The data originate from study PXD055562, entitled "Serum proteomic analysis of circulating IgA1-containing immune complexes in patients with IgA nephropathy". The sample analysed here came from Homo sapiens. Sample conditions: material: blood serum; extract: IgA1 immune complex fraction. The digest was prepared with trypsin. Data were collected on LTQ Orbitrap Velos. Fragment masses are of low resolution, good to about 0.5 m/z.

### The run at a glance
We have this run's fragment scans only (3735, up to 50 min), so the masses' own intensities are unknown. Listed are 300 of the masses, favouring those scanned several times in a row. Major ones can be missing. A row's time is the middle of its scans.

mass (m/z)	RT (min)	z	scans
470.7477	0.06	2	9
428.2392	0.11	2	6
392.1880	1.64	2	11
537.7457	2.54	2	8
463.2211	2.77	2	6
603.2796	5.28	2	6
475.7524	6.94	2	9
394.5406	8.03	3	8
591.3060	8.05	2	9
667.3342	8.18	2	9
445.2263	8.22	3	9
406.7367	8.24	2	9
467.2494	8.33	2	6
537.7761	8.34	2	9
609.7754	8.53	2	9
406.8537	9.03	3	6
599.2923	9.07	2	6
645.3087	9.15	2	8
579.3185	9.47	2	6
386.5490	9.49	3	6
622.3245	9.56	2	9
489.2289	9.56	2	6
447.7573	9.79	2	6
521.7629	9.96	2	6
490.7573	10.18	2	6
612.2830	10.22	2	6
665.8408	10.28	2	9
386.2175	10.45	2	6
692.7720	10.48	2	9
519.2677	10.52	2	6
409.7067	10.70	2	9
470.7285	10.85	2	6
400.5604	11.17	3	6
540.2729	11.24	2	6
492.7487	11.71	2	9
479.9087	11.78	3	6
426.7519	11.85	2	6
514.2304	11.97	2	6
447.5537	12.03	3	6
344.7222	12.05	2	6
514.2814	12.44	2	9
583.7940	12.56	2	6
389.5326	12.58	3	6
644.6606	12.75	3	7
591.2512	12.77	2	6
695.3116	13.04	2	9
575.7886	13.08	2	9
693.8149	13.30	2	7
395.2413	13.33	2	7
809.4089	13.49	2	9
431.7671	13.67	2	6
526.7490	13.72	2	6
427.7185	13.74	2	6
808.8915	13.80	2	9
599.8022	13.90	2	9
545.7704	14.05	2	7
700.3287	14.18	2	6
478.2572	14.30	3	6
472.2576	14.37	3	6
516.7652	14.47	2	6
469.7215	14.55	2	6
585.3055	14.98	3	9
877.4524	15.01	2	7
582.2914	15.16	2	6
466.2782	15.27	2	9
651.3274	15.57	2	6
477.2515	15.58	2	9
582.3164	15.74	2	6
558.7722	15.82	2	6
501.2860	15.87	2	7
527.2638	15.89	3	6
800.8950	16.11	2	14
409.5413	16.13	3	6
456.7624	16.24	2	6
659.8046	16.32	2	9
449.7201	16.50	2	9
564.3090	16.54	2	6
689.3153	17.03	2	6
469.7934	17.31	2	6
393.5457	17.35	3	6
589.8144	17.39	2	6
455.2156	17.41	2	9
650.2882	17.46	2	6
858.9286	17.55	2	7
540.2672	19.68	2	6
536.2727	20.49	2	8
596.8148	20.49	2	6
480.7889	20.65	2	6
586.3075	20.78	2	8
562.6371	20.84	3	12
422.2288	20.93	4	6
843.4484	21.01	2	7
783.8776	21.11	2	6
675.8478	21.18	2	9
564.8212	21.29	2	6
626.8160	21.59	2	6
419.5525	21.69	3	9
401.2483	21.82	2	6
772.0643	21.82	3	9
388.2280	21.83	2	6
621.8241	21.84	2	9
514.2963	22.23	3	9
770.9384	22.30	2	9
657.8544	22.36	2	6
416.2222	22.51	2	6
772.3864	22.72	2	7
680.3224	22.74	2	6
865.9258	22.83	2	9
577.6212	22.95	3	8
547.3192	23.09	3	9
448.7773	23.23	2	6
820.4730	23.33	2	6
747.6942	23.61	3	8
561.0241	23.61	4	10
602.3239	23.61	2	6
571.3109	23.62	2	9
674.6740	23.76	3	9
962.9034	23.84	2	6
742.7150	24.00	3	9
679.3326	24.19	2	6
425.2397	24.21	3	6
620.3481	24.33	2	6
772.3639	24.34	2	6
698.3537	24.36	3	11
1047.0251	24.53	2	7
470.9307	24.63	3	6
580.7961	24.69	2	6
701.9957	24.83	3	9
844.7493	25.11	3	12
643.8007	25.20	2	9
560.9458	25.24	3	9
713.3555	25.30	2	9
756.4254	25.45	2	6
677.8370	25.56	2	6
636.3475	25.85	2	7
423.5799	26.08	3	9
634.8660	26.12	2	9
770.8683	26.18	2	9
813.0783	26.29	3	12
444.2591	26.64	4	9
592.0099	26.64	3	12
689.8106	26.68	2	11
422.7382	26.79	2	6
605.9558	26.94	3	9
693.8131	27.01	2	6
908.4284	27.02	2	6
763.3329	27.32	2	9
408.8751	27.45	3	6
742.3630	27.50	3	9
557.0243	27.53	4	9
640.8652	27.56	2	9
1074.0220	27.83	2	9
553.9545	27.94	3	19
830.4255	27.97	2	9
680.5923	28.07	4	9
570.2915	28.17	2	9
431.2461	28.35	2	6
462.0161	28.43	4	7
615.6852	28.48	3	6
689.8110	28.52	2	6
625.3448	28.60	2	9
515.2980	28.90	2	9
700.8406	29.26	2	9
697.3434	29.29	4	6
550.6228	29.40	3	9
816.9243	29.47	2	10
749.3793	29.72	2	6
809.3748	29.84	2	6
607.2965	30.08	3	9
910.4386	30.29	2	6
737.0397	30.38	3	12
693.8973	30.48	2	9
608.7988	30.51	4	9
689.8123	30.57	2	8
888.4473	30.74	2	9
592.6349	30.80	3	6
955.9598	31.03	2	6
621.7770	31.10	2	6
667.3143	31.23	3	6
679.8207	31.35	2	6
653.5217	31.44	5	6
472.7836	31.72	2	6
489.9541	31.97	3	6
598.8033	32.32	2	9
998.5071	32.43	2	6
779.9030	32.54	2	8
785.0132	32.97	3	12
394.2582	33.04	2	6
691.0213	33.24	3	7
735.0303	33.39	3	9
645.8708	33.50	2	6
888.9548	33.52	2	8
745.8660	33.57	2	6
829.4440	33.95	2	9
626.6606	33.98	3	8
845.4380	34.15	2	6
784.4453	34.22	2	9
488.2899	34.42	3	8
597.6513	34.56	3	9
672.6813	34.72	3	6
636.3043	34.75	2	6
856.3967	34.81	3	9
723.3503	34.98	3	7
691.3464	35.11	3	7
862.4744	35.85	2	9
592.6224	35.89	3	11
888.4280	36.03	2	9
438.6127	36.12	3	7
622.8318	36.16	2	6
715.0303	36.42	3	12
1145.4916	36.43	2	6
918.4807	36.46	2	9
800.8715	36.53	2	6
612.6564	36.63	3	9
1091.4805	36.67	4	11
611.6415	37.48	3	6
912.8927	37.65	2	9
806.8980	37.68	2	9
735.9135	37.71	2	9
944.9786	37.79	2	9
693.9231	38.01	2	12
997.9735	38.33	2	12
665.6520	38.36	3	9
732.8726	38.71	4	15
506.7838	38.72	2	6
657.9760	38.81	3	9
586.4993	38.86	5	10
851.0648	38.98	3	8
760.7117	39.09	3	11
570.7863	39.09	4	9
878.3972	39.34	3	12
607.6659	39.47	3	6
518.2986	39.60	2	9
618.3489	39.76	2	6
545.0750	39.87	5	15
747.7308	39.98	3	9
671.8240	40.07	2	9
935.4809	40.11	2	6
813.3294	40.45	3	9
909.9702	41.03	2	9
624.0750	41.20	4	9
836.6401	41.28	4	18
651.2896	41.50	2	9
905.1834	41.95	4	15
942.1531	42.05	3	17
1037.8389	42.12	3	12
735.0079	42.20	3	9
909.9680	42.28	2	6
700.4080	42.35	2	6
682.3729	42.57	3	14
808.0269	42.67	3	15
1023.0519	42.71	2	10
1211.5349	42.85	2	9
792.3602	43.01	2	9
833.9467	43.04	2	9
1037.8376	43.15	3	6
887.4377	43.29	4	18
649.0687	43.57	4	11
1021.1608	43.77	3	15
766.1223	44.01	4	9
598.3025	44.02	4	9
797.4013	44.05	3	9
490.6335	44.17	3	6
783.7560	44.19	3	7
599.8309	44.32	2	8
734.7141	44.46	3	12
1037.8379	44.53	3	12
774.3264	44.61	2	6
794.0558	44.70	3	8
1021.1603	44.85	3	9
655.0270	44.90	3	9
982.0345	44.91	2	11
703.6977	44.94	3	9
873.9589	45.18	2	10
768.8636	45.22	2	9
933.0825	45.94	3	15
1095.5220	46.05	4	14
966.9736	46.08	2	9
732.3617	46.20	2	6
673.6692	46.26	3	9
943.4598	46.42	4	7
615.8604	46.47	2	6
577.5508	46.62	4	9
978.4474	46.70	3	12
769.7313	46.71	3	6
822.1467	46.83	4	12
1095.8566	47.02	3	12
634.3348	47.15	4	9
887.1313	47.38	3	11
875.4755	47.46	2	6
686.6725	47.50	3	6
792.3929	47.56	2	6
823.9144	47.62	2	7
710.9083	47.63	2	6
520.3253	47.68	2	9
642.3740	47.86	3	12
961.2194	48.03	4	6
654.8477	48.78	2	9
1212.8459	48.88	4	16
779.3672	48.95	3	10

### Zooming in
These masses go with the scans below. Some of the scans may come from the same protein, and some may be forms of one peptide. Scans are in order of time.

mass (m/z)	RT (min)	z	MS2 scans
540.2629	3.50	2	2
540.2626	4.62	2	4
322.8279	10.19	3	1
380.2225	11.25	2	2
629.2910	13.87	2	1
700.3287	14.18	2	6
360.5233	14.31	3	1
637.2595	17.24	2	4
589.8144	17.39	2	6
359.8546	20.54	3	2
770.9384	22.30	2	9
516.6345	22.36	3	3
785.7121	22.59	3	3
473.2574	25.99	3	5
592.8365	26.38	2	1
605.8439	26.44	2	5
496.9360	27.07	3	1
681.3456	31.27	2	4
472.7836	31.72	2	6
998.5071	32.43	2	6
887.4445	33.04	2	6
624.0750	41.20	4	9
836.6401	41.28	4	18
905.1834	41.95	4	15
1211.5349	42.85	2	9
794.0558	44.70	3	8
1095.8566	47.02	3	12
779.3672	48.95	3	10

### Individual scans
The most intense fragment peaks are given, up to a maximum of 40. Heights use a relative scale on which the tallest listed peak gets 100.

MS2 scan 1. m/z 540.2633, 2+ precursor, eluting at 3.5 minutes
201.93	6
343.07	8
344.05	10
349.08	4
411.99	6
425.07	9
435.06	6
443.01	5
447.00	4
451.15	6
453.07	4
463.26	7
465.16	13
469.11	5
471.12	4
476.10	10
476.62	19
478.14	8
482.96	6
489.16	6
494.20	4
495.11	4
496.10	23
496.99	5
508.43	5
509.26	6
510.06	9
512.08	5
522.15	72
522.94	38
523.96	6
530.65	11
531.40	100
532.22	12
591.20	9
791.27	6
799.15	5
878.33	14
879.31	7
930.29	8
Marked peaks: 201.93 = b2, 349.08 = y3, 471.12 = b5-H2O, 478.14 = y4, 489.16 = b5, 531.40 = p-H2O++, 591.20 = y5, 791.27 = y7, 878.33 = y8, 879.31 = y8 iso1
Candidates, best first:
  NSSTVLEDSK, 99%

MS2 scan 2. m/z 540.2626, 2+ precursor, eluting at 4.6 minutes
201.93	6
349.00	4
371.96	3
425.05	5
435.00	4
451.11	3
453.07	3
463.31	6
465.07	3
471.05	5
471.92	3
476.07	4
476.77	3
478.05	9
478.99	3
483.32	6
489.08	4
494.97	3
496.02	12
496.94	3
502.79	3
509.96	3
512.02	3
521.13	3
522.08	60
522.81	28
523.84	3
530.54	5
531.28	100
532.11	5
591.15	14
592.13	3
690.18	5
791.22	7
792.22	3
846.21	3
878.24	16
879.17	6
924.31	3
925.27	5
Same precursor as scan 1. Shared peaks include scan 1's b2, b5, y3, y4, y5, y7 and y8.
Marked peaks: 201.93 = b2, 349.00 = y3, 371.96 = b4-H2O, 471.05 = b5-H2O, 478.05 = y4, 478.99 = y4 iso1, 489.08 = b5, 531.28 = p-H2O++, 591.15 = y5, 592.13 = y5 iso1, 690.18 = y6, 791.22 = y7, 792.22 = y7 iso1, 846.21 = b8, 878.24 = y8, 879.17 = y8 iso1
Candidates, best first:
  NSSTVLEDSK, 90%

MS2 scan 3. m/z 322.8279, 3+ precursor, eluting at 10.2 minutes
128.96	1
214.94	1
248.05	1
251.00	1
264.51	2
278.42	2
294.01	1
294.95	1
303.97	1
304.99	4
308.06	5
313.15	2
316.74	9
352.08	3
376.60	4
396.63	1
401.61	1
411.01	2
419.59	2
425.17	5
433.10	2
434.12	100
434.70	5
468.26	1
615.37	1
Marked peaks: 308.06 = y5++, 316.74 = p-H2O+++, 352.08 = b3, 376.60 = y6++, 425.17 = y7-H2O++, 434.12 = y7++
Candidates, best first:
  VDHFGYTK, 99%

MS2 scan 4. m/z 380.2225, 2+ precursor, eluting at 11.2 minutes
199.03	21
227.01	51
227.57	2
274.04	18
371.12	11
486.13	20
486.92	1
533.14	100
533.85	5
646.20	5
Marked peaks: 199.03 = a2, 227.01 = b2, 274.04 = y2, 486.13 = b5, 533.14 = y5, 646.20 = y6
Candidates, best first:
  ILGSDVR, 98%

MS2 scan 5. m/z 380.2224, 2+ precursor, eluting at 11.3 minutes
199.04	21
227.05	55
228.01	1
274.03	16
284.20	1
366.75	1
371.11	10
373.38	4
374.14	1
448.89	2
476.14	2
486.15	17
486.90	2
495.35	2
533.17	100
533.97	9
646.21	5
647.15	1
Same precursor as scan 4 and at about the same time. Shared peaks include scan 4's b2, b5, y2, y5 and y6.
Marked peaks: 199.04 = a2, 227.05 = b2, 274.03 = y2, 486.15 = b5, 533.17 = y5, 533.97 = y5 iso1, 646.21 = y6, 647.15 = y6 iso1
Candidates, best first:
  ILGSDVR, 99%

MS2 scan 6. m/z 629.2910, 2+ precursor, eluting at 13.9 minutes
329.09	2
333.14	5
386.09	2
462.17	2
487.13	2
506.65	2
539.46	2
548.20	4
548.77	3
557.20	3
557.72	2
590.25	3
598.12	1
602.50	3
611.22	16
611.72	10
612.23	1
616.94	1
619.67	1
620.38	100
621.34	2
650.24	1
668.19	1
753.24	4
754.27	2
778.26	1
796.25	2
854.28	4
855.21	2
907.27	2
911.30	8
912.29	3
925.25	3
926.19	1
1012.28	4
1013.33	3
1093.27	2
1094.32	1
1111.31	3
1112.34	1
Marked peaks: 329.09 = b4-H2O, 333.14 = y2, 386.09 = b5-H2O, 462.17 = y3, 487.13 = b6-H2O, 548.20 = y9-H2O++, 557.20 = y9++, 590.25 = y4, 620.38 = p-H2O++, 668.19 = b7, 753.24 = y5, 754.27 = y5 iso1, 778.26 = b8-H2O, 796.25 = b8, 854.28 = y6, 855.21 = y6 iso1, 911.30 = y7, 912.29 = y7 iso1, 925.25 = b9, 926.19 = b9 iso1, 1012.28 = y8, 1013.33 = y8 iso1, 1111.31 = b10, 1112.34 = b10 iso1
Candidates, best first:
  SGTTGTYQEWK, 99%

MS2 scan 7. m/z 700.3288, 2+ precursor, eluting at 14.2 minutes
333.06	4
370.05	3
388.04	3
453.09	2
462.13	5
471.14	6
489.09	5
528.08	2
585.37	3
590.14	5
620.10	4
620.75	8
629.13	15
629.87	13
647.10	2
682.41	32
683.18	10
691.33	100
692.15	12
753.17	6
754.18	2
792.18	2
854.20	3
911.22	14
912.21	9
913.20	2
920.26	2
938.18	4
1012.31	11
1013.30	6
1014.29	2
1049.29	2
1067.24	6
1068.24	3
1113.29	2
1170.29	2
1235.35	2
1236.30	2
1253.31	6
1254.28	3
Compared with scan 6, the neutral mass is about 142.08 Da heavier. The peaks in common include scan 6's y2, y3, y4, y5, y6, y7 and y8. Moved by the same mass: that scan's b8 to 938.18 (b10 here), b9 to 1067.24 (b11 here), b10 to 1253.31 (b12 here).
Marked peaks: 333.06 = y2, 370.05 = b5-H2O, 388.04 = b5, 462.13 = y3, 471.14 = b6-H2O, 489.09 = b6, 528.08 = b7-H2O, 590.14 = y4, 620.10 = y11-H2O++, 629.13 = b8-H2O or y11++, 647.10 = b8, 691.33 = p-H2O++, 753.17 = y5, 754.18 = y5 iso1, 792.18 = b9-H2O, 854.20 = y6, 911.22 = y7, 912.21 = y7 iso1, 920.26 = b10-H2O, 938.18 = b10, 1012.31 = y8, 1013.30 = y8 iso1, 1049.29 = b11-H2O, 1067.24 = b11, 1068.24 = b11 iso1, 1113.29 = y9, 1170.29 = y10, 1235.35 = b12-H2O, 1253.31 = b12, 1254.28 = b12 iso1
Candidates, best first:
  AASGTTGTYQEWK, 99%

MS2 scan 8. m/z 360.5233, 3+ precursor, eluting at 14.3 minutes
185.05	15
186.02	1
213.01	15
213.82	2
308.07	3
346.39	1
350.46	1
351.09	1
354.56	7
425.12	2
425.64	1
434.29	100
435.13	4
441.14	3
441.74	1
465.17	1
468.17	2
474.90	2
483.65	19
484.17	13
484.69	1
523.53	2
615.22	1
Marked peaks: 185.05 = a2, 213.01 = b2, 308.07 = y5++, 354.56 = p-H2O+++, 434.29 = y7++, 483.65 = y8++
Candidates, best first:
  LVDHFGYTK, 98%

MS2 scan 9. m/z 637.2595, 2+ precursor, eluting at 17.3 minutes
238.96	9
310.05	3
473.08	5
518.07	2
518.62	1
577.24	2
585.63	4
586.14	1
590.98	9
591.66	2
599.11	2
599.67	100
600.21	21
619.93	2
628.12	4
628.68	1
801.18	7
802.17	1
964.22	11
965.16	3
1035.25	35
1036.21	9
Marked peaks: 238.96 = y2, 310.05 = y3, 473.08 = y4, 518.07 = b9++, 599.67 = b10++, 628.12 = p-H2O++, 801.18 = b7, 802.17 = b7 iso1, 964.22 = b8, 965.16 = b8 iso1, 1035.25 = b9, 1036.21 = b9 iso1
Candidates, best first:
  HSGEENFYAYG, 99%

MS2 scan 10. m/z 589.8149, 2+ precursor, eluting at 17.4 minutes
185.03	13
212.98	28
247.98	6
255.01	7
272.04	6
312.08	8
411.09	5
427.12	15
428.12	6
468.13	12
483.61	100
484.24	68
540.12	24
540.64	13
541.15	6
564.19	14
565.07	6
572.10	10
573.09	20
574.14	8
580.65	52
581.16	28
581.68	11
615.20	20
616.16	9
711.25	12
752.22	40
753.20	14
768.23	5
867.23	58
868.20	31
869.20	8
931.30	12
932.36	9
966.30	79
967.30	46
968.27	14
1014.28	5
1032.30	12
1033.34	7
Marked peaks: 185.03 = a2, 212.98 = b2, 247.98 = y2, 312.08 = b3, 411.09 = y3, 427.12 = b4, 428.12 = b4 iso1, 468.13 = y4, 483.61 = y8++, 540.12 = y9++, 564.19 = b5, 565.07 = b5 iso1, 580.65 = p-H2O++, 615.20 = y5, 616.16 = y5 iso1, 711.25 = b6, 752.22 = y6, 753.20 = y6 iso1, 768.23 = b7, 867.23 = y7, 868.20 = y7 iso1, 931.30 = b8, 932.36 = b8 iso1, 966.30 = y8, 967.30 = y8 iso1, 1014.28 = b9-H2O, 1032.30 = b9, 1033.34 = b9 iso1
Candidates, best first:
  VLVDHFGYTK, 99%

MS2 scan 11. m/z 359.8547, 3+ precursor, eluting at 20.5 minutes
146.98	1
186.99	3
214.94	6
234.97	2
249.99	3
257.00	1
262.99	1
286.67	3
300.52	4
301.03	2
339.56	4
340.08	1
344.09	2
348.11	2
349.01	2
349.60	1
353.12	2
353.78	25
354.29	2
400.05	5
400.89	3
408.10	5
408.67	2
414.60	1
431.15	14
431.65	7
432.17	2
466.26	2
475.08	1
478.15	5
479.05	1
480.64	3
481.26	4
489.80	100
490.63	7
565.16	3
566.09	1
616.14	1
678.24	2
Marked peaks: 234.97 = a2, 249.99 = y2, 300.52 = b5++, 339.56 = y6++, 353.78 = p-H2O+++, 400.05 = b3, 408.10 = y7++, 466.26 = b8++, 478.15 = y4, 479.05 = y4 iso1, 489.80 = y8++, 565.16 = y5, 566.09 = y5 iso1, 678.24 = y6
Candidates, best first:
  VYHLSDLCK, 90%

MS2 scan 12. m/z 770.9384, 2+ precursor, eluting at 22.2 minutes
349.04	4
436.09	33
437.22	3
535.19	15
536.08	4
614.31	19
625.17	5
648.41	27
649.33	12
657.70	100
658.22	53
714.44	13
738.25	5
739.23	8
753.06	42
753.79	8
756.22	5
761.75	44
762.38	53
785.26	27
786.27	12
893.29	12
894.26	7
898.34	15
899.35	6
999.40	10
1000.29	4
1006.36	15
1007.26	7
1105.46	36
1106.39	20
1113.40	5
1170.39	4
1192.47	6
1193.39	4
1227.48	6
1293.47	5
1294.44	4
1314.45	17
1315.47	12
Marked peaks: 349.04 = y3, 436.09 = y4, 437.22 = y4 iso1, 535.19 = y5, 536.08 = y5 iso1, 614.31 = y12++, 625.17 = b7-H2O, 648.41 = y6, 649.33 = y6 iso1, 657.70 = y13++, 714.44 = y14++, 738.25 = b8-H2O, 739.23 = b8-NH3, 756.22 = b8, 761.75 = p-H2O++, 785.26 = y7, 786.27 = y7 iso1, 893.29 = b9, 894.26 = b9 iso1, 898.34 = y8, 899.35 = y8 iso1, 999.40 = y9, 1000.29 = y9 iso1, 1006.36 = b10, 1007.26 = b10 iso1, 1105.46 = b11, 1106.39 = b11 iso1, 1113.40 = y10, 1170.39 = y11, 1192.47 = b12, 1193.39 = b12 iso1, 1227.48 = y12, 1293.47 = b13, 1294.44 = b13 iso1, 1314.45 = y13, 1315.47 = y13 iso1
Candidates, best first:
  LLSGGNTLHLVSTTK, 99%

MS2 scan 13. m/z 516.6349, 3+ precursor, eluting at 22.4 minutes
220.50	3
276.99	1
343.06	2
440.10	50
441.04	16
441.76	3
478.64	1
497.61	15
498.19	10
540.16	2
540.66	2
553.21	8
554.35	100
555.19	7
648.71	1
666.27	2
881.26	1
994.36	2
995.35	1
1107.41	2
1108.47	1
Marked peaks: no assignments
Candidates, best first: no reliable match

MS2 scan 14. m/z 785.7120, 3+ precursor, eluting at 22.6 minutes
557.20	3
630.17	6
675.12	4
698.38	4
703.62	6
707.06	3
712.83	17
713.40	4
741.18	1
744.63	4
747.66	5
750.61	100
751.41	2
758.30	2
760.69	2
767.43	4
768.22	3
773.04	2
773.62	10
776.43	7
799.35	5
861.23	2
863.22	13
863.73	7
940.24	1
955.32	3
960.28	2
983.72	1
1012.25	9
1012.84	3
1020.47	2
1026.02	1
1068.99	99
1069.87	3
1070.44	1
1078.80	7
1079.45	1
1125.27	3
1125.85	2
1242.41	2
Marked peaks: 698.38 = b13++, 750.61 = b22+++, 758.30 = y8, 767.43 = a7, 799.35 = b15++, 861.23 = y9, 863.22 = b16++, 960.28 = y10, 1012.25 = b20++, 1068.99 = b21++
Candidates, best first:
  VVVCQEHSCKPGQVCQPSGGILS, 99%

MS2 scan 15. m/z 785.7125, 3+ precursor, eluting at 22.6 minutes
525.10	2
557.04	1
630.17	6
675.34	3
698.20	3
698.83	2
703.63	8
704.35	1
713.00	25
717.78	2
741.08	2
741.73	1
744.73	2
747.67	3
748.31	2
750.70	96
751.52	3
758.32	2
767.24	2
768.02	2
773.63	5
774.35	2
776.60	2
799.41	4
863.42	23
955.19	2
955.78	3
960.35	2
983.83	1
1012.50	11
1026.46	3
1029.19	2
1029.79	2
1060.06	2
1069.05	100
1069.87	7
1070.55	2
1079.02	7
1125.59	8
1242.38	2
The same precursor as scan 14 and at about the same time. Recurring here: scan 14's b13++, b15++, b16++, b20++, b21++ and b22+++.
Marked peaks: 698.20 = b13++, 713.00 = b21+++, 750.70 = b22+++, 799.41 = b15++, 863.42 = b16++, 955.78 = b18++, 1012.50 = b20++, 1069.05 = b21++, 1079.02 = y21++, 1125.59 = b22++
Candidates, best first:
  VVVCQEHSCKPGQVCQPSGGILS, 99%

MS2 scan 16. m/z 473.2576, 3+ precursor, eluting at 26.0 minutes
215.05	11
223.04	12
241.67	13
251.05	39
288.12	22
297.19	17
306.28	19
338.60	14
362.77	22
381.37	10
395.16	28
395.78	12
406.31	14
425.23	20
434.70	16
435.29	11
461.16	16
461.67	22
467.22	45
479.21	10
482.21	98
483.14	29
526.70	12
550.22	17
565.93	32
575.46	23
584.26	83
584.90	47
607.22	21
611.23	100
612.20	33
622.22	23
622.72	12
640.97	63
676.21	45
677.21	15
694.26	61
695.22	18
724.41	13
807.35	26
Marked peaks: 223.04 = a2, 241.67 = y4++, 251.05 = b2, 288.12 = y2, 306.28 = y5++, 338.60 = b7-H2O++, 362.77 = y6++, 395.16 = b8-H2O++, 406.31 = y7++, 425.23 = y3, 434.70 = y8++, 461.16 = b4-H2O or y9-H2O++, 467.22 = p-H2O+++, 479.21 = b4, 482.21 = y4, 483.14 = y4 iso1, 526.70 = y10++, 550.22 = b5, 565.93 = b11++, 584.26 = y11++, 607.22 = b6, 611.23 = y5, 612.20 = y5 iso1, 622.22 = b12++, 640.97 = y12++, 694.26 = b7, 695.22 = b7 iso1, 724.41 = y6, 807.35 = b8
Candidates, best first:
  HLDIAGSLEGHLR, 99%

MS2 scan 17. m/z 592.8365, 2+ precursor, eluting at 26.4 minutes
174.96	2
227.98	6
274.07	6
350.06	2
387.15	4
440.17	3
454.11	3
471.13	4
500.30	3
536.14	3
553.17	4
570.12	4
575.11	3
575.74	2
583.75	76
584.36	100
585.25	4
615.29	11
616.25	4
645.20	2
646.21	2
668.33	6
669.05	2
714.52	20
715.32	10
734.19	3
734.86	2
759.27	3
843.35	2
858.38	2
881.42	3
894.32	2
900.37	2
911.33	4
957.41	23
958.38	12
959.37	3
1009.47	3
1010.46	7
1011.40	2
Marked peaks: 227.98 = b2, 387.15 = y3, 454.11 = b4-NH3, 471.13 = b4, 553.17 = b5-NH3, 570.12 = b5, 583.75 = p-H2O++, 615.29 = y5, 616.25 = y5 iso1, 714.52 = y6, 957.41 = y8, 958.38 = y8 iso1
Candidates, best first:
  NLQDVVERVL, 99%

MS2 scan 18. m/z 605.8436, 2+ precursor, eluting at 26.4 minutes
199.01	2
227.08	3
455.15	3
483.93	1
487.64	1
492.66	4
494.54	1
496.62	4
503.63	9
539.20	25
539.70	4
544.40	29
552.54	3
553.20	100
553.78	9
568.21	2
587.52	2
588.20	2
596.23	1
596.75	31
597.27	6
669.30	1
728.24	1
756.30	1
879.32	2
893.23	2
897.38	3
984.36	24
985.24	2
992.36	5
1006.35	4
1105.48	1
Against scan 12, the neutral mass is about 330.19 Da lighter. Recurring here: scan 12's b8, b10 and b11. Moved by the same mass, divided by the ion's charge: that scan's y7 to 455.15 (y4 here), y8 to 568.21 (y5 here), y12 to 897.38 (y9 here), y13 to 984.36 (y10 here), y13++ to 492.66 (y10++ here).
Marked peaks: 199.01 = a2, 227.08 = b2, 455.15 = y4, 492.66 = y10++, 503.63 = b10++, 544.40 = b11-H2O++, 553.20 = b11++, 568.21 = y5, 596.75 = p-H2O++, 756.30 = b8, 879.32 = y9-H2O, 897.38 = y9, 984.36 = y10, 985.24 = y10 iso1, 1006.35 = b10, 1105.48 = b11
Candidates, best first:
  LLSGGNTLHLVS, 99%

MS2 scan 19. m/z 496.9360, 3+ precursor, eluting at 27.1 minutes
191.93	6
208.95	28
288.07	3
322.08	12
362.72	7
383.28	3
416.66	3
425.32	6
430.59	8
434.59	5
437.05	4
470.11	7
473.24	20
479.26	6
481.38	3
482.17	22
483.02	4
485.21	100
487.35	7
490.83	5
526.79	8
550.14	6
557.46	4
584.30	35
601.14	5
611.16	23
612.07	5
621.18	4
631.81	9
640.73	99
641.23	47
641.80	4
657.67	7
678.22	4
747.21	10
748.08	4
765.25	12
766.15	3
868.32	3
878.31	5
Compared with scan 16, the neutral mass is about 71.04 Da heavier. Shared peaks include that scan's y2, y4, y5, y6++, y8++, y10++, y11++ and y12++. Shifted by that mass: that scan's b2 to 322.08 (b3 here), b4 to 550.14 (b5 here), b5 to 621.18 (b6 here), b6 to 678.22 (b7 here), b7 to 765.25 (b8 here).
Marked peaks: 208.95 = b2, 288.07 = y2, 322.08 = b3, 362.72 = y6++, 383.28 = b8++, 434.59 = y8++, 437.05 = b4, 470.11 = y9++, 473.24 = y13+++, 482.17 = y4, 483.02 = y4 iso1, 526.79 = y10++, 550.14 = b5, 584.30 = y11++, 601.14 = b12++, 611.16 = y5, 612.07 = y5 iso1, 621.18 = b6, 631.81 = y12-H2O++, 640.73 = y12++, 657.67 = b13++, 678.22 = b7, 747.21 = b8-H2O, 748.08 = b8-H2O iso1, 765.25 = b8, 766.15 = b8 iso1, 868.32 = y8, 878.31 = b9
Candidates, best first:
  AHLDIAGSLEGHLR, 99%

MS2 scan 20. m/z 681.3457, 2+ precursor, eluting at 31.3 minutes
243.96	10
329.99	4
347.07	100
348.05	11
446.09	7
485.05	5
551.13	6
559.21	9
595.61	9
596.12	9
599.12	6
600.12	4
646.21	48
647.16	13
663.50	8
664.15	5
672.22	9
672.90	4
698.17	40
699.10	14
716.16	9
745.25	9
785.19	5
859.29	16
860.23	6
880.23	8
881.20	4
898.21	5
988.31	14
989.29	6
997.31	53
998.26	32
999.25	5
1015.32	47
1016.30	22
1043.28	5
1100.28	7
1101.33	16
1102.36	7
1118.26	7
Marked peaks: 243.96 = y2, 329.99 = y3-NH3, 347.07 = y3, 446.09 = y4, 485.05 = b4-H2O, 551.13 = y10++, 559.21 = y5, 599.12 = b5-H2O, 646.21 = y6, 647.16 = y6 iso1, 672.22 = p-H2O++, 698.17 = b6-H2O, 716.16 = b6, 745.25 = y7, 785.19 = b7-H2O, 859.29 = y8, 860.23 = y8 iso1, 898.21 = b8-H2O, 988.31 = y9, 989.29 = y9 iso1, 997.31 = b9-H2O, 998.26 = b9-H2O iso1, 1015.32 = b9, 1016.30 = b9 iso1, 1100.28 = b10-H2O, 1101.33 = b10-NH3 or y10, 1118.26 = b10
Candidates, best first:
  EMLENVSLVCPK, 99%

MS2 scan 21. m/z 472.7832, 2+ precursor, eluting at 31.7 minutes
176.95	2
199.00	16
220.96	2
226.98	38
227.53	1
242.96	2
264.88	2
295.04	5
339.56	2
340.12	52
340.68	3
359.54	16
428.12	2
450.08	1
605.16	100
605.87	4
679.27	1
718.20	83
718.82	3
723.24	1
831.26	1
Marked peaks: 199.00 = a2, 226.98 = b2, 340.12 = b3, 359.54 = y6++, 605.16 = y5, 718.20 = y6
Candidates, best first:
  IIIPDFAR, 70%

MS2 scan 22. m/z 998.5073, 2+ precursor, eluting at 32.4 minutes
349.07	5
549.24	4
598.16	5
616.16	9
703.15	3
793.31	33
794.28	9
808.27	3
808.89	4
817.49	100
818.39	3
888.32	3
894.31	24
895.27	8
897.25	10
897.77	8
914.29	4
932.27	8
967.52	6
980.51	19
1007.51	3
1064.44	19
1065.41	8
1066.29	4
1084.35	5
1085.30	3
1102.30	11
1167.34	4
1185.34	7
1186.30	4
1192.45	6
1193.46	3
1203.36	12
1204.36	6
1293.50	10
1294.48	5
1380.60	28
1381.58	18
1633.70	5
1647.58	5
Marked peaks: 349.07 = y3, 549.24 = y5, 598.16 = b7-H2O, 616.16 = b7, 703.15 = b8, 793.31 = y7, 794.28 = y7 iso1, 808.27 = y16-H2O++, 817.49 = y16++, 888.32 = y18-H2O++, 894.31 = y8, 895.27 = y8 iso1, 897.25 = y18++, 914.29 = b10-H2O, 932.27 = b10, 1007.51 = y9, 1064.44 = y10, 1065.41 = y10 iso1, 1084.35 = b12-H2O, 1102.30 = b12, 1185.34 = b13-H2O, 1192.45 = y11, 1193.46 = y11 iso1, 1203.36 = b13, 1204.36 = b13 iso1, 1293.50 = y12, 1294.48 = y12 iso1, 1380.60 = y13, 1381.58 = y13 iso1, 1633.70 = y16, 1647.58 = b17
Candidates, best first:
  TTGCPGVSTQGLTPFTVTTK, 99%

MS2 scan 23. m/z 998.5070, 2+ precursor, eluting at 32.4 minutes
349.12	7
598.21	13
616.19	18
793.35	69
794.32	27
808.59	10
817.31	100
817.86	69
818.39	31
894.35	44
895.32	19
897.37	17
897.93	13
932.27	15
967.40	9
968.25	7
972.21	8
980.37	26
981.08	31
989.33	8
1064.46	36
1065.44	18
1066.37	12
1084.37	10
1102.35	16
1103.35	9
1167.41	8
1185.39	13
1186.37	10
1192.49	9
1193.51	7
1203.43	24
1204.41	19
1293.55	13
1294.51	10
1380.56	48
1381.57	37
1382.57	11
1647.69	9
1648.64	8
The same precursor as scan 22 and at about the same time. Shared peaks include scan 22's y7, y8, y10, y11, y12, y13, y16++ and y18++.
Marked peaks: 349.12 = y3, 598.21 = b7-H2O, 616.19 = b7, 793.35 = y7, 794.32 = y7 iso1, 817.31 = y16++, 894.35 = y8, 895.32 = y8 iso1, 897.37 = y18++, 932.27 = b10, 972.21 = b11-NH3, 989.33 = b11, 1064.46 = y10, 1065.44 = y10 iso1, 1084.37 = b12-H2O, 1102.35 = b12, 1103.35 = b12 iso1, 1185.39 = b13-H2O, 1192.49 = y11, 1193.51 = y11 iso1, 1203.43 = b13, 1204.41 = b13 iso1, 1293.55 = y12, 1294.51 = y12 iso1, 1380.56 = y13, 1381.57 = y13 iso1, 1647.69 = b17, 1648.64 = b17 iso1
Candidates, best first:
  TTGCPGVSTQGLTPFTVTTK, 99%

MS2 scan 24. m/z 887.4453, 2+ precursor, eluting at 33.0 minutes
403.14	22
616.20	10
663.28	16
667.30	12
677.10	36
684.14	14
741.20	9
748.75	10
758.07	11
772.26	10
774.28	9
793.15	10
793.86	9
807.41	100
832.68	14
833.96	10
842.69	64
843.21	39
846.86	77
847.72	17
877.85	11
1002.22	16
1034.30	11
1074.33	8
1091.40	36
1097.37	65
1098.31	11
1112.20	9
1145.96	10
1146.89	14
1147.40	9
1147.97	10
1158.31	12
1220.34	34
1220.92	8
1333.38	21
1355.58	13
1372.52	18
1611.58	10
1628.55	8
Marked peaks: 616.20 = y7, 663.28 = y13++, 677.10 = b5, 772.26 = y8, 774.28 = b6, 807.41 = b14++, 842.69 = b15++, 1002.22 = b8, 1097.37 = y11, 1098.31 = y11 iso1, 1158.31 = b9
Candidates, best first:
  FWDLDPEVRPTSAVAA, 99%

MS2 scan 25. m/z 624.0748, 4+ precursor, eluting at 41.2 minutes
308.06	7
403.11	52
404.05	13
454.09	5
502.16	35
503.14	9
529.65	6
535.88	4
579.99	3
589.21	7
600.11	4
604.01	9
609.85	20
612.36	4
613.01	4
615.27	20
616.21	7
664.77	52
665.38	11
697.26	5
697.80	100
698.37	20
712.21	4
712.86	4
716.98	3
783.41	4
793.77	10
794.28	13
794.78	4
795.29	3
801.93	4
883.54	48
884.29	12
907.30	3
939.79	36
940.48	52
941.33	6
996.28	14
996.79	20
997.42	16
Marked peaks: no assignments
Candidates, best first: no confident match

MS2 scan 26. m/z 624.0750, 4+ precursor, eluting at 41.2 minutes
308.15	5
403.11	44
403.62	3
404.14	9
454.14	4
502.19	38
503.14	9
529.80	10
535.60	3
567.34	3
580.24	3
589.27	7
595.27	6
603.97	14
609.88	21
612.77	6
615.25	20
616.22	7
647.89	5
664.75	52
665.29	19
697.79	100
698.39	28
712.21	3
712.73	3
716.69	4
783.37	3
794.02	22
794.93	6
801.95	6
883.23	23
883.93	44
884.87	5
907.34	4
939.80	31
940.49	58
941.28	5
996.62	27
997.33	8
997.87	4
Marked peaks: no assignments
Candidates, best first: no peptide assigned

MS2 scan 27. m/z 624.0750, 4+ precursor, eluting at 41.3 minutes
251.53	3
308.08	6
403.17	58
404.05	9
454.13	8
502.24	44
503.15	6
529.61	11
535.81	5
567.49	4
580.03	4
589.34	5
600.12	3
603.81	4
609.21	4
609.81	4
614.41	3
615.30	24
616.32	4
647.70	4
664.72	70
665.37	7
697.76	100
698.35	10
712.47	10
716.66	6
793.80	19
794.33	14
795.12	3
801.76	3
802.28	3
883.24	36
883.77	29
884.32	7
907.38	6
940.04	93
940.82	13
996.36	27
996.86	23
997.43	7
Marked peaks: no assignments
Candidates, best first: no peptide assigned

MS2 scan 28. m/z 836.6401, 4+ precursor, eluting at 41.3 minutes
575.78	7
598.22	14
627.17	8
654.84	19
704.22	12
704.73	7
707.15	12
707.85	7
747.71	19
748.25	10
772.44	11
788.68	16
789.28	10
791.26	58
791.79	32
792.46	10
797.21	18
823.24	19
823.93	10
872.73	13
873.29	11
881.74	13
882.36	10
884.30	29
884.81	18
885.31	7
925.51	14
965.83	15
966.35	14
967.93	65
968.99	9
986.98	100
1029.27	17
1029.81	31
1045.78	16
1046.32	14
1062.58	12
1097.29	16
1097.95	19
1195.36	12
Marked peaks: 575.78 = b11++, 598.22 = y11++, 654.84 = y12++, 704.73 = y13++, 791.26 = y15++, 882.36 = b17++, 884.30 = y17++, 925.51 = b18++, 965.83 = y18++, 967.93 = y27+++, 986.98 = y28+++, 1029.81 = y29+++, 1046.32 = y20++, 1097.95 = y21++
Candidates, best first:
  SAVQGPPERDLCGCYSVSSVLPGCAEPWNHGK, 90%

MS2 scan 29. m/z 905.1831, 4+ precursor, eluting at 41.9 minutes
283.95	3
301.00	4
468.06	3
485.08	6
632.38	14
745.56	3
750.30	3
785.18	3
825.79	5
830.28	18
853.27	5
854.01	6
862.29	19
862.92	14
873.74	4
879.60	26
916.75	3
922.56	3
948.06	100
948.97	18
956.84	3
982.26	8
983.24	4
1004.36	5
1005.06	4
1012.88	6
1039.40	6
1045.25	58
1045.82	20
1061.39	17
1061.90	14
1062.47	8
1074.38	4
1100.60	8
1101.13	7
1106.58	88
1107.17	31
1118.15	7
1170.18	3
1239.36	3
Marked peaks: 283.95 = b2-NH3, 301.00 = b2, 468.06 = b4-NH3, 485.08 = b4, 632.38 = y16+++, 750.30 = b7, 785.18 = y13++, 853.27 = b8, 862.29 = y7 or b16++, 879.60 = y23+++, 948.06 = y16++, 982.26 = b9, 983.24 = b9 iso1, 1004.36 = y17++, 1045.25 = y28+++, 1061.90 = y18++, 1106.58 = y30+++, 1118.15 = y19++
Candidates, best first:
  WNPSPPACEPNSCINLPDIPHASWETYPRPTK, 90%

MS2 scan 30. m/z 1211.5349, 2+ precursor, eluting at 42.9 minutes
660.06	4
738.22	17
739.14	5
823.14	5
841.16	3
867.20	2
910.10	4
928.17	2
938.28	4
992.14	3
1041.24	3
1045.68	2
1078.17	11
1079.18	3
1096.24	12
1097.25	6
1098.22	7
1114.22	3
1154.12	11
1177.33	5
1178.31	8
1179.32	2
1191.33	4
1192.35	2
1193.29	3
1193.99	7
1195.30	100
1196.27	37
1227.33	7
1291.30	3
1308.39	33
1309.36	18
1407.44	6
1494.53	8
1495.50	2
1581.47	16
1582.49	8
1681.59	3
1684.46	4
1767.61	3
Marked peaks: 738.22 = y6, 739.14 = y6 iso1, 823.14 = b8-H2O, 841.16 = b8, 867.20 = y7, 910.10 = b9-H2O, 928.17 = b9, 938.28 = y8, 1041.24 = y9, 1045.68 = y20++, 1096.24 = b11-H2O, 1098.22 = y10, 1114.22 = b11, 1154.12 = y22++, 1177.33 = y11-H2O, 1178.31 = y11-NH3, 1179.32 = y11-NH3 iso1, 1195.30 = y11, 1196.27 = y11 iso1, 1227.33 = b12, 1291.30 = y12-NH3, 1308.39 = y12, 1309.36 = y12 iso1, 1407.44 = y13, 1494.53 = y14, 1495.50 = y14 iso1, 1581.47 = y15, 1582.49 = y15 iso1, 1684.46 = b17, 1767.61 = y17
Candidates, best first:
  DLCGCYSVSSVLPGCAEPWNHGK, 99%

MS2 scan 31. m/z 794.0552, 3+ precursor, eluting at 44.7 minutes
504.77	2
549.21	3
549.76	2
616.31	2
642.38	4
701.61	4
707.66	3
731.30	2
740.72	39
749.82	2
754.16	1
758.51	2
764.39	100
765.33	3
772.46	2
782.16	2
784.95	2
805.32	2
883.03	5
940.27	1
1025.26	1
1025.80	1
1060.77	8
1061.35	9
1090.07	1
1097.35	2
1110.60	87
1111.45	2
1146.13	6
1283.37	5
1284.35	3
Against scan 24, this peptide measures about 606.27 Da heavier. Recurring here: that scan's y7. Moved by the same mass, divided by the ion's charge: scan 24's b5 to 1283.37 (b10 here), b14++ to 1110.60 (b19++ here), b15++ to 1146.13 (b20++ here).
Marked peaks: 549.21 = y11++, 616.31 = y7, 642.38 = b10++, 707.66 = b18+++, 740.72 = b19+++, 764.39 = b20+++, 883.03 = b14++, 1061.35 = b18++, 1110.60 = b19++, 1146.13 = b20++, 1283.37 = b10, 1284.35 = b10 iso1
Candidates, best first:
  DKFSEFWDLDPEVRPTSAVAA, 90%

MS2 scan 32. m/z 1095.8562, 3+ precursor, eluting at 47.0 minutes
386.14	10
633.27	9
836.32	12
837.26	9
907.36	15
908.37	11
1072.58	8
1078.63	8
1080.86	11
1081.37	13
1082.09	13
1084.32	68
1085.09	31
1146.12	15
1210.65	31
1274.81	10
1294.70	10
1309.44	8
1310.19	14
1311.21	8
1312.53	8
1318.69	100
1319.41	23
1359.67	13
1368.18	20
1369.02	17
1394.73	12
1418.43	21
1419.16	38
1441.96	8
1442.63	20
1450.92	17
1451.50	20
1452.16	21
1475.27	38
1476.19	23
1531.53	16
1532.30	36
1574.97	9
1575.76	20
Marked peaks: 386.14 = y3, 633.27 = b6-H2O, 836.32 = y7, 907.36 = y8 or b16++, 1081.37 = y19++, 1082.09 = b19-H2O++, 1274.81 = y22++, 1418.43 = y25++, 1441.96 = b26-H2O++, 1450.92 = b26++, 1531.53 = y27++, 1574.97 = y28++
Candidates, best first:
  HSILTVSEEEWNTGETYTCVVAHEALPNR, 90%

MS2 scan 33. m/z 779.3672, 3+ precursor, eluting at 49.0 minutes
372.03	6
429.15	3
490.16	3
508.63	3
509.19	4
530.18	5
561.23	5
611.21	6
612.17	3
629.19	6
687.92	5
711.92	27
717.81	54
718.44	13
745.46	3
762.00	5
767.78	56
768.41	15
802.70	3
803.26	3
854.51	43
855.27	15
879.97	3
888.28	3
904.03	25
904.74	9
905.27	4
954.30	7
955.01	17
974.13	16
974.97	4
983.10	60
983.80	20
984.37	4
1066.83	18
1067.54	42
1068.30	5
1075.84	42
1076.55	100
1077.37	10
Marked peaks: 372.03 = b3, 429.15 = b4, 490.16 = y4, 530.18 = b5, 561.23 = y5, 611.21 = b6-H2O, 629.19 = b6, 687.92 = y12++, 711.92 = y19-H2O+++ or y19-NH3+++, 745.46 = y13++, 802.70 = y14++, 854.51 = y15++, 888.28 = b16++, 904.03 = y16++, 954.30 = y17++, 983.10 = y18++, 1066.83 = y19-H2O++, 1075.84 = y19++
Candidates, best first:
  GQWGTVCDDGWDIKDVAVLCR, 99%

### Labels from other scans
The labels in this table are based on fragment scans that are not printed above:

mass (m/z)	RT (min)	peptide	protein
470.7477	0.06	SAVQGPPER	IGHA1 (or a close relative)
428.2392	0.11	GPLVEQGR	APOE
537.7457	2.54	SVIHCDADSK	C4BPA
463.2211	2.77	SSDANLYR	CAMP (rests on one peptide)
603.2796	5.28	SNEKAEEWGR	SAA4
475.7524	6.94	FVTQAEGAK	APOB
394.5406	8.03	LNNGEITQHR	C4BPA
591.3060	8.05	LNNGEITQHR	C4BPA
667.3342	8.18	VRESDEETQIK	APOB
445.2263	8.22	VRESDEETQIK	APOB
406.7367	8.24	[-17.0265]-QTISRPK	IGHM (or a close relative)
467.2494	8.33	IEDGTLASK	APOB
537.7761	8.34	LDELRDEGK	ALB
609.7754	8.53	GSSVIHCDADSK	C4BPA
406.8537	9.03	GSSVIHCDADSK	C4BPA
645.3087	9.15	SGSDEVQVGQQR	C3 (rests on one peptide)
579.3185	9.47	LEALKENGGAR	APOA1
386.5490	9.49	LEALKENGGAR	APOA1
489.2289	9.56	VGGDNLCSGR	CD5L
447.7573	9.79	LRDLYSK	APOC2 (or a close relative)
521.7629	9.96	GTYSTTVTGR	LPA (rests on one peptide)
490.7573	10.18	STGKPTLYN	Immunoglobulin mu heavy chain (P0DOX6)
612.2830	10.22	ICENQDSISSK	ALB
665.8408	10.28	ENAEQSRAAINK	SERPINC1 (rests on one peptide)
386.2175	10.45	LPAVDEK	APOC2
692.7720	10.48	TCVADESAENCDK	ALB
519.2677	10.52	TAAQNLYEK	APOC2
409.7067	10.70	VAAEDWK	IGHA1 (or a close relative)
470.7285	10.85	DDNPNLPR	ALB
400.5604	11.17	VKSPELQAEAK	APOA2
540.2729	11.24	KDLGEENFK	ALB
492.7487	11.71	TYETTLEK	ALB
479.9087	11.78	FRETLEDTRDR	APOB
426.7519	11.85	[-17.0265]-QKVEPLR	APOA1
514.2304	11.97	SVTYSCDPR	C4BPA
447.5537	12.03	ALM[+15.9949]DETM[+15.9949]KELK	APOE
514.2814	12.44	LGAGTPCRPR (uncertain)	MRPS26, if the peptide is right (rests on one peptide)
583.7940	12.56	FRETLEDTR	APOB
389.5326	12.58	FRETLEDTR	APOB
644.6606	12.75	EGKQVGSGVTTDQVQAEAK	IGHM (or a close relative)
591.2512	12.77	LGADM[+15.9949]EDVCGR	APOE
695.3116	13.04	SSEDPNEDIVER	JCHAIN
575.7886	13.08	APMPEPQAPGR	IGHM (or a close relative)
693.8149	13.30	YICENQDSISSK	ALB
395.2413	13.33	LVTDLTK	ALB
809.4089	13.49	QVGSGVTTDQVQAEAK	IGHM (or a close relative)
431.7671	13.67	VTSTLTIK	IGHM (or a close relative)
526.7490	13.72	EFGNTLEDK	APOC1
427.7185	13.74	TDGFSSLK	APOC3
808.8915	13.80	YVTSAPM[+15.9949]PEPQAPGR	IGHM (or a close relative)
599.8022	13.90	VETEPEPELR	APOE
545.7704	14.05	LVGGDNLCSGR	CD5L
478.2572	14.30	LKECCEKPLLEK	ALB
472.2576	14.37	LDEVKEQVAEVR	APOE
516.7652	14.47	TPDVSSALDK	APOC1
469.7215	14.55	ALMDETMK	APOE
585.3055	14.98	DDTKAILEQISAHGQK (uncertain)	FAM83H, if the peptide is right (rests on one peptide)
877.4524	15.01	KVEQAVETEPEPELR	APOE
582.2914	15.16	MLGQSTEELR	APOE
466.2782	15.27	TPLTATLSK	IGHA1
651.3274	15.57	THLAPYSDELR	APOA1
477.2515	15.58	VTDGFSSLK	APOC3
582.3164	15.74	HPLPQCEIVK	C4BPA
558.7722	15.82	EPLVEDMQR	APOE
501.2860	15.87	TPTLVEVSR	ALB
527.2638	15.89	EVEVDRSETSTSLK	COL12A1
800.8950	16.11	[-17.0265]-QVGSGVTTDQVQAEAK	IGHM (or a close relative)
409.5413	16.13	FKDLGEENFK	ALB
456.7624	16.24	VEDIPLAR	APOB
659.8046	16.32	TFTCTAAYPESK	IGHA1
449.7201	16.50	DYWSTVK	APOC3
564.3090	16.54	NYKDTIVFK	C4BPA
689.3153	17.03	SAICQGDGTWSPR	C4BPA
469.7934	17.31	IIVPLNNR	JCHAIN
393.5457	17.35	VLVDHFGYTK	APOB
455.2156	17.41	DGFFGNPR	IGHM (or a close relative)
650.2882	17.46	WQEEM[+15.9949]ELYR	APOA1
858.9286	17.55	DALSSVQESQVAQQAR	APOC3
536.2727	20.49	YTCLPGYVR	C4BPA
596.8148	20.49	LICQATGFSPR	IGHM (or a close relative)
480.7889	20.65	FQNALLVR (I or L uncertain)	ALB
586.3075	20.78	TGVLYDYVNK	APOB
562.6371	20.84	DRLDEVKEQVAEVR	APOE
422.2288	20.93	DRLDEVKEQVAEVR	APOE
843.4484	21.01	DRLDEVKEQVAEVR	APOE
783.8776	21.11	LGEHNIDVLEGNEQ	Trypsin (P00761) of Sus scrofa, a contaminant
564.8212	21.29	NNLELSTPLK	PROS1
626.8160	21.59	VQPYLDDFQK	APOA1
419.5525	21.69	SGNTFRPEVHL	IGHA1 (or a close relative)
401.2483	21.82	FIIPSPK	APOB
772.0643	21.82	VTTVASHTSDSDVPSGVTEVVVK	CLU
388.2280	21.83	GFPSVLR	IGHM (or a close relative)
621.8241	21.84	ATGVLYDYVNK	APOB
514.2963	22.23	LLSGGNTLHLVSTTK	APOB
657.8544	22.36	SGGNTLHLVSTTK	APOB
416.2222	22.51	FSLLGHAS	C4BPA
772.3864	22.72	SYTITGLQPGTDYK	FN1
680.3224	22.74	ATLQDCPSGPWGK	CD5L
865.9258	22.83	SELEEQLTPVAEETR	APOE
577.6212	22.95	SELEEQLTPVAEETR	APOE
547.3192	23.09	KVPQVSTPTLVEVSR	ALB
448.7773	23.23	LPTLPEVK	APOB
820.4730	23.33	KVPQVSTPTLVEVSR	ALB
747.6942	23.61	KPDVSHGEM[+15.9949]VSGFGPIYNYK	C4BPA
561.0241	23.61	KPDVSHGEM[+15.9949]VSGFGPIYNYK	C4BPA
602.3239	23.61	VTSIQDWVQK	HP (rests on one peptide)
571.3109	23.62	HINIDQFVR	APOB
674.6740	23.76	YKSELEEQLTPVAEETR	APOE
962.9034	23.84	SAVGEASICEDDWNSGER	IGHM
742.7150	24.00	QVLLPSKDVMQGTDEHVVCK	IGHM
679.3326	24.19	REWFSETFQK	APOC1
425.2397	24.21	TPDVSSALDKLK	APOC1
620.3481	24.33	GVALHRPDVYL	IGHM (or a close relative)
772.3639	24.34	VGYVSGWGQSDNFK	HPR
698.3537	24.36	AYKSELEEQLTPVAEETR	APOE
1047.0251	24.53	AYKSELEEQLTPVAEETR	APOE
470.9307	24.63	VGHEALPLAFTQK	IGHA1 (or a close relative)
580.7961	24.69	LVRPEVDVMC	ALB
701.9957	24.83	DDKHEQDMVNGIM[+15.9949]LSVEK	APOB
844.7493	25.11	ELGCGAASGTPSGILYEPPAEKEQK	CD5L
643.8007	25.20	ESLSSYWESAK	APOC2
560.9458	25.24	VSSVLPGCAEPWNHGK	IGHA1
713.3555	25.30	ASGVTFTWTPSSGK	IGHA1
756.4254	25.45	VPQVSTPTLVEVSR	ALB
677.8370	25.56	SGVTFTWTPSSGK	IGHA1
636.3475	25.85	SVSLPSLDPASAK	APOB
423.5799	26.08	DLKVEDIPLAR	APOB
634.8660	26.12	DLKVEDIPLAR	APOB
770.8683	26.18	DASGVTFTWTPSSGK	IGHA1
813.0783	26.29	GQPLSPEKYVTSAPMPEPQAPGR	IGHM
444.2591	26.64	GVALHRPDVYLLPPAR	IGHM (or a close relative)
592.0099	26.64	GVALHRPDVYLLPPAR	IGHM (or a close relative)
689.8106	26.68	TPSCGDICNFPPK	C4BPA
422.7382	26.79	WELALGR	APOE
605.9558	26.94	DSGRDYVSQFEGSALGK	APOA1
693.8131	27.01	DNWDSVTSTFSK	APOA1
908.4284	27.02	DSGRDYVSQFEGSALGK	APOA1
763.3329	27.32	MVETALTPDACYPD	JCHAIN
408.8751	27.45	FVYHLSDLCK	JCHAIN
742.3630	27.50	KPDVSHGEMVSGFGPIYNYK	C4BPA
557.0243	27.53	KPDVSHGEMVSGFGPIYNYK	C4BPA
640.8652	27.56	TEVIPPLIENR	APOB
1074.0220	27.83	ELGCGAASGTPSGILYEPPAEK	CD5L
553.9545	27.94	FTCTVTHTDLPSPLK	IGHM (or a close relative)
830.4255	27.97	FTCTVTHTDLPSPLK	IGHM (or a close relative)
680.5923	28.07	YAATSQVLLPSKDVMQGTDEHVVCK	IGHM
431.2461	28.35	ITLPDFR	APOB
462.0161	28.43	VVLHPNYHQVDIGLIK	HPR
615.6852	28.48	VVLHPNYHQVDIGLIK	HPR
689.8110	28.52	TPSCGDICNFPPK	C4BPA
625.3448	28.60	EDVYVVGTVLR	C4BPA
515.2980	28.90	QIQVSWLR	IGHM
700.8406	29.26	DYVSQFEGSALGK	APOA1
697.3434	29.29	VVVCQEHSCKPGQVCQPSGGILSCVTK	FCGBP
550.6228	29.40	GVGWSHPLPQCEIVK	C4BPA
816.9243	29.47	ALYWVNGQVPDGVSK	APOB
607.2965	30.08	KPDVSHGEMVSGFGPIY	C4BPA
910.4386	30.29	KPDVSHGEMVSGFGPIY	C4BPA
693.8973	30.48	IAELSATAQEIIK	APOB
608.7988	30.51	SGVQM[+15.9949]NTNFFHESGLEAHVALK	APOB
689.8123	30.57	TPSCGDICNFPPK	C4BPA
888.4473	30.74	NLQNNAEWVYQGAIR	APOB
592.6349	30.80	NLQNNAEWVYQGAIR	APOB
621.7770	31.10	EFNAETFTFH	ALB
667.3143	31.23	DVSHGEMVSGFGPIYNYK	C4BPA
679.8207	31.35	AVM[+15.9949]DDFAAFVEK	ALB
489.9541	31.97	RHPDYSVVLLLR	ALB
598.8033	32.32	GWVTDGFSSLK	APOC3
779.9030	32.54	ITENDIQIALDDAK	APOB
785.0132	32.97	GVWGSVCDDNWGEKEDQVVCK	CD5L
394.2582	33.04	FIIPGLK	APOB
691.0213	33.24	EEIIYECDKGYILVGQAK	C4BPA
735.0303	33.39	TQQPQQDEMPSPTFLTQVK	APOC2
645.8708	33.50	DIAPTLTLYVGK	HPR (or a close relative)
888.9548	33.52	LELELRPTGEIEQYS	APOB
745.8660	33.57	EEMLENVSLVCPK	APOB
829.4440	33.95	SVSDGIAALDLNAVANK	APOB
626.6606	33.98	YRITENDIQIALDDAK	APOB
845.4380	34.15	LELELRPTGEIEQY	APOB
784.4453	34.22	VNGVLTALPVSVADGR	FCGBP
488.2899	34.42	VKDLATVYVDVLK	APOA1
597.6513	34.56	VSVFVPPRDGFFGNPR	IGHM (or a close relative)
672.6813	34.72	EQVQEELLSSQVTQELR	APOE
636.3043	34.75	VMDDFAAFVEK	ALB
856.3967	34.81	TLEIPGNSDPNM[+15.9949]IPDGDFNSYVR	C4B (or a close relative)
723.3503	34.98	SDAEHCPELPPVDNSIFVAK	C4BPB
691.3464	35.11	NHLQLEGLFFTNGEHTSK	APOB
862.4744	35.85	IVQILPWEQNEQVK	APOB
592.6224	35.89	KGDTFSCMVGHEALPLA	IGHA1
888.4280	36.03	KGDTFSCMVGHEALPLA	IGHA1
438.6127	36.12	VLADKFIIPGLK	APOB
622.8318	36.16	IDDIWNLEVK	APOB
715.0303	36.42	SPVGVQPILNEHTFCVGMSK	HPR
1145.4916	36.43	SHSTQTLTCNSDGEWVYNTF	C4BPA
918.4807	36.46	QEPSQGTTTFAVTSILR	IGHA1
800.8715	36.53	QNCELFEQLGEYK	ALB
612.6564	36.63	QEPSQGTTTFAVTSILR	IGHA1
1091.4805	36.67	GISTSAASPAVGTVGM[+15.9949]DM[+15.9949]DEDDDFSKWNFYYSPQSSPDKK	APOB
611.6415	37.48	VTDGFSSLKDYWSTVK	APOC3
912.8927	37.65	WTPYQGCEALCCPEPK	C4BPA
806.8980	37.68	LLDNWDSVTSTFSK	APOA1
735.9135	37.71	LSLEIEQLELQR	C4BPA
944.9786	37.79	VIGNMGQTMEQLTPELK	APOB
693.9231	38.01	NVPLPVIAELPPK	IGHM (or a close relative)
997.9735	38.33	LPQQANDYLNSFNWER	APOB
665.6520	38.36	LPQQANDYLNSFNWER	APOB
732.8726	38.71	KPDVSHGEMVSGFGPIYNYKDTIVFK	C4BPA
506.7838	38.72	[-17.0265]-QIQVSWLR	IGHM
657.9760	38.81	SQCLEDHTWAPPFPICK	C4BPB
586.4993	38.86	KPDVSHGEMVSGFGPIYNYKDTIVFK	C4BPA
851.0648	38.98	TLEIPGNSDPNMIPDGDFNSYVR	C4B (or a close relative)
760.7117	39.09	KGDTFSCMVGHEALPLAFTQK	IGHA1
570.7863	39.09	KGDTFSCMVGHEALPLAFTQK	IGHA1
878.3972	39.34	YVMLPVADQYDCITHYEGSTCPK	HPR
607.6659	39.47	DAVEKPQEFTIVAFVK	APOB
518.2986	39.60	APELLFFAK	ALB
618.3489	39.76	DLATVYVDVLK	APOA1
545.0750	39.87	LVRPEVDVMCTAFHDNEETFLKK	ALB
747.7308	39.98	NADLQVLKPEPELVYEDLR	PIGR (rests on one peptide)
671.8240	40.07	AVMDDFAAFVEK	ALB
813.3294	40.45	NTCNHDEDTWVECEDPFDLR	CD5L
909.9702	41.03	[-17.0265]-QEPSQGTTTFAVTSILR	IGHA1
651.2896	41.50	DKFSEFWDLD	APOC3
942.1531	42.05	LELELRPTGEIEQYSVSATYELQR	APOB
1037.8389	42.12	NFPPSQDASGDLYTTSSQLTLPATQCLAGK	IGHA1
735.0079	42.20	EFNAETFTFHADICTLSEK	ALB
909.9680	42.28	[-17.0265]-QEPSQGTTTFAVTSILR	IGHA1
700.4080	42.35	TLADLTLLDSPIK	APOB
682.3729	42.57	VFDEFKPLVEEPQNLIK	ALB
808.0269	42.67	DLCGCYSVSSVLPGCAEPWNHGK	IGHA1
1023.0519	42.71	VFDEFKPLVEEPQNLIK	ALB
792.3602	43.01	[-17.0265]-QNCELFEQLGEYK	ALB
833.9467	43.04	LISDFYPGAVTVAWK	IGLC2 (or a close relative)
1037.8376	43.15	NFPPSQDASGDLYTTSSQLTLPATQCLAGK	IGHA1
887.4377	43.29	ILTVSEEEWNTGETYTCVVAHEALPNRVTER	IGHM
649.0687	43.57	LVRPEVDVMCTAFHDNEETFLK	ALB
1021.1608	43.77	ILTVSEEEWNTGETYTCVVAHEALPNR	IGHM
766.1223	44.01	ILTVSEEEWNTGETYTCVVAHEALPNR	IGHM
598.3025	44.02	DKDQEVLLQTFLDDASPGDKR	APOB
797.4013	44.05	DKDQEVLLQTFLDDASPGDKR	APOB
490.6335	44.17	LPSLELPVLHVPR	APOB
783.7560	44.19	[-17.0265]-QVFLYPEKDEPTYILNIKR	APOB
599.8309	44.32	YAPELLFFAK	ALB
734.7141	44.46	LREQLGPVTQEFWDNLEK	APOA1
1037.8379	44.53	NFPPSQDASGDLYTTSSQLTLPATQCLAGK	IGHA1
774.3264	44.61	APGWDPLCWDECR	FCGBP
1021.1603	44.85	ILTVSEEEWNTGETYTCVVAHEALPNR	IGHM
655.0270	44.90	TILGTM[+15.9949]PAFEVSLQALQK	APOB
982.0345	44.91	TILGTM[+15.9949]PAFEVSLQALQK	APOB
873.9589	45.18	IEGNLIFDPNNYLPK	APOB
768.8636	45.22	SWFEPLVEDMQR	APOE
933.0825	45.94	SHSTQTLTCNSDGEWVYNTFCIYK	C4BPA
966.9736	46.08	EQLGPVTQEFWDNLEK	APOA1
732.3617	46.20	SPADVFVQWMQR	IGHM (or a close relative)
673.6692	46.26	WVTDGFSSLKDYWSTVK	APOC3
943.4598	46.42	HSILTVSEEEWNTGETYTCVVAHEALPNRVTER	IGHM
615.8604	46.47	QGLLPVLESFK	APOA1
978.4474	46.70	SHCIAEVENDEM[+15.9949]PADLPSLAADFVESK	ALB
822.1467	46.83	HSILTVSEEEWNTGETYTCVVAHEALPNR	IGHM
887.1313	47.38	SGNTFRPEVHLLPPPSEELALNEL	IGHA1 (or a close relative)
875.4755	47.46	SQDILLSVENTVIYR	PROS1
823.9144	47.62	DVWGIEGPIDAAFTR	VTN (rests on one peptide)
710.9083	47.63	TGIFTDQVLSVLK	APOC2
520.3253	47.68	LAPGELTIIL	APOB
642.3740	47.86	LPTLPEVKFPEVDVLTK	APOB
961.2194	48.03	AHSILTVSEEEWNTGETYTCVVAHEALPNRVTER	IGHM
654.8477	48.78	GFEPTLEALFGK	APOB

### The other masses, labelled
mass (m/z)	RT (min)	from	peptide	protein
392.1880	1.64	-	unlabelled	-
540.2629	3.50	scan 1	NSSTVLEDSK	SAA4
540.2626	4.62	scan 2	NSSTVLEDSK	SAA4
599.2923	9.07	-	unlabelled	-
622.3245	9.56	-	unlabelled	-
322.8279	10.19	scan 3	VDHFGYTK	APOB
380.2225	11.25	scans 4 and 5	ILGSDVR	APOB
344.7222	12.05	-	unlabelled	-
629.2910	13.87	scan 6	SGTTGTYQEWK	APOB
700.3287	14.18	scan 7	AASGTTGTYQEWK	APOB
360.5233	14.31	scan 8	LVDHFGYTK	APOB
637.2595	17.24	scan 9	HSGEENFYAYG	C4BPA
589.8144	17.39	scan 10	VLVDHFGYTK	APOB
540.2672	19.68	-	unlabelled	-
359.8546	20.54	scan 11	VYHLSDLCK	JCHAIN
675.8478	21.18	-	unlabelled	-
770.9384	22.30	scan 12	LLSGGNTLHLVSTTK	APOB
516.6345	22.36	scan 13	unlabelled	-
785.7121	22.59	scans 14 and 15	VVVCQEHSCKPGQVCQPSGGILS	FCGBP
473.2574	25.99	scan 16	HLDIAGSLEGHLR	APOB
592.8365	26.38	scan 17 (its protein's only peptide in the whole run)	NLQDVVERVL	LIG3 (rests on one peptide)
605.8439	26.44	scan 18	LLSGGNTLHLVS	APOB
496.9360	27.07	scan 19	AHLDIAGSLEGHLR	APOB
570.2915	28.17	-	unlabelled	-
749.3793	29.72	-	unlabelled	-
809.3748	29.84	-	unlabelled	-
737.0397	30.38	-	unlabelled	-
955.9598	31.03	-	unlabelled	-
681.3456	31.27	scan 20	EMLENVSLVCPK	APOB
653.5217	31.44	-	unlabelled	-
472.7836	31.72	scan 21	IIIPDFAR (uncertain)	APOB, if the peptide is right
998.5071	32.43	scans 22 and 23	TTGCPGVSTQGLTPFTVTTK	FCGBP
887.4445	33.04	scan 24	FWDLDPEVRPTSAVAA	APOC3
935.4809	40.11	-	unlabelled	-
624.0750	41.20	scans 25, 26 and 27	unlabelled	-
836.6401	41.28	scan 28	SAVQGPPERDLCGCYSVSSVLPGCAEPWNHGK	IGHA1
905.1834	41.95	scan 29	WNPSPPACEPNSCINLPDIPHASWETYPRPTK	C4BPA
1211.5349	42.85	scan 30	DLCGCYSVSSVLPGCAEPWNHGK	IGHA1
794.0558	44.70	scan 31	DKFSEFWDLDPEVRPTSAVAA	APOC3
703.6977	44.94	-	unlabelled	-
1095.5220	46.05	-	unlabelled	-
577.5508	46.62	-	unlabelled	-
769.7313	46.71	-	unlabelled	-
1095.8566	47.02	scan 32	HSILTVSEEEWNTGETYTCVVAHEALPNR	IGHM
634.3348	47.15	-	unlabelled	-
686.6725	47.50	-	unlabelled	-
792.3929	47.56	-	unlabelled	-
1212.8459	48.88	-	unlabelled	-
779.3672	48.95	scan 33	GQWGTVCDDGWDIKDVAVLCR	CD5L

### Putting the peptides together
- Scans 3, 4, 5, 6, 7, 8, 10, 12, 16, 18, 19 and 20: 11 peptides of Apolipoprotein B-100 (APOB, P04114). These scans cover residues 30-41, 733-742, 935-949, 3285-3291, 3657-3670 and 4133-4145 of its 4563 residues. Scan 21 may belong here too.
- Scans 9 and 29: 2 peptides of C4b-binding protein alpha chain (C4BPA, P04003). These scans cover residues 186-196 and 287-318 of its 597 residues.
- Scans 14, 15, 22 and 23: 2 peptides of IgGFc-binding protein (FCGBP, Q9Y6R7). These scans cover residues 1701-1720 and 2817-2839 of its 5405 residues.
- Scans 24 and 31: 2 peptides of Apolipoprotein C-III (APOC3, P02656). These scans cover residues 79-99 of its 99 residues.
- Scans 28 and 30: 2 peptides of Immunoglobulin heavy constant alpha 1 (IGHA1, P01876). These scans cover residues 169-200 of its 398 residues.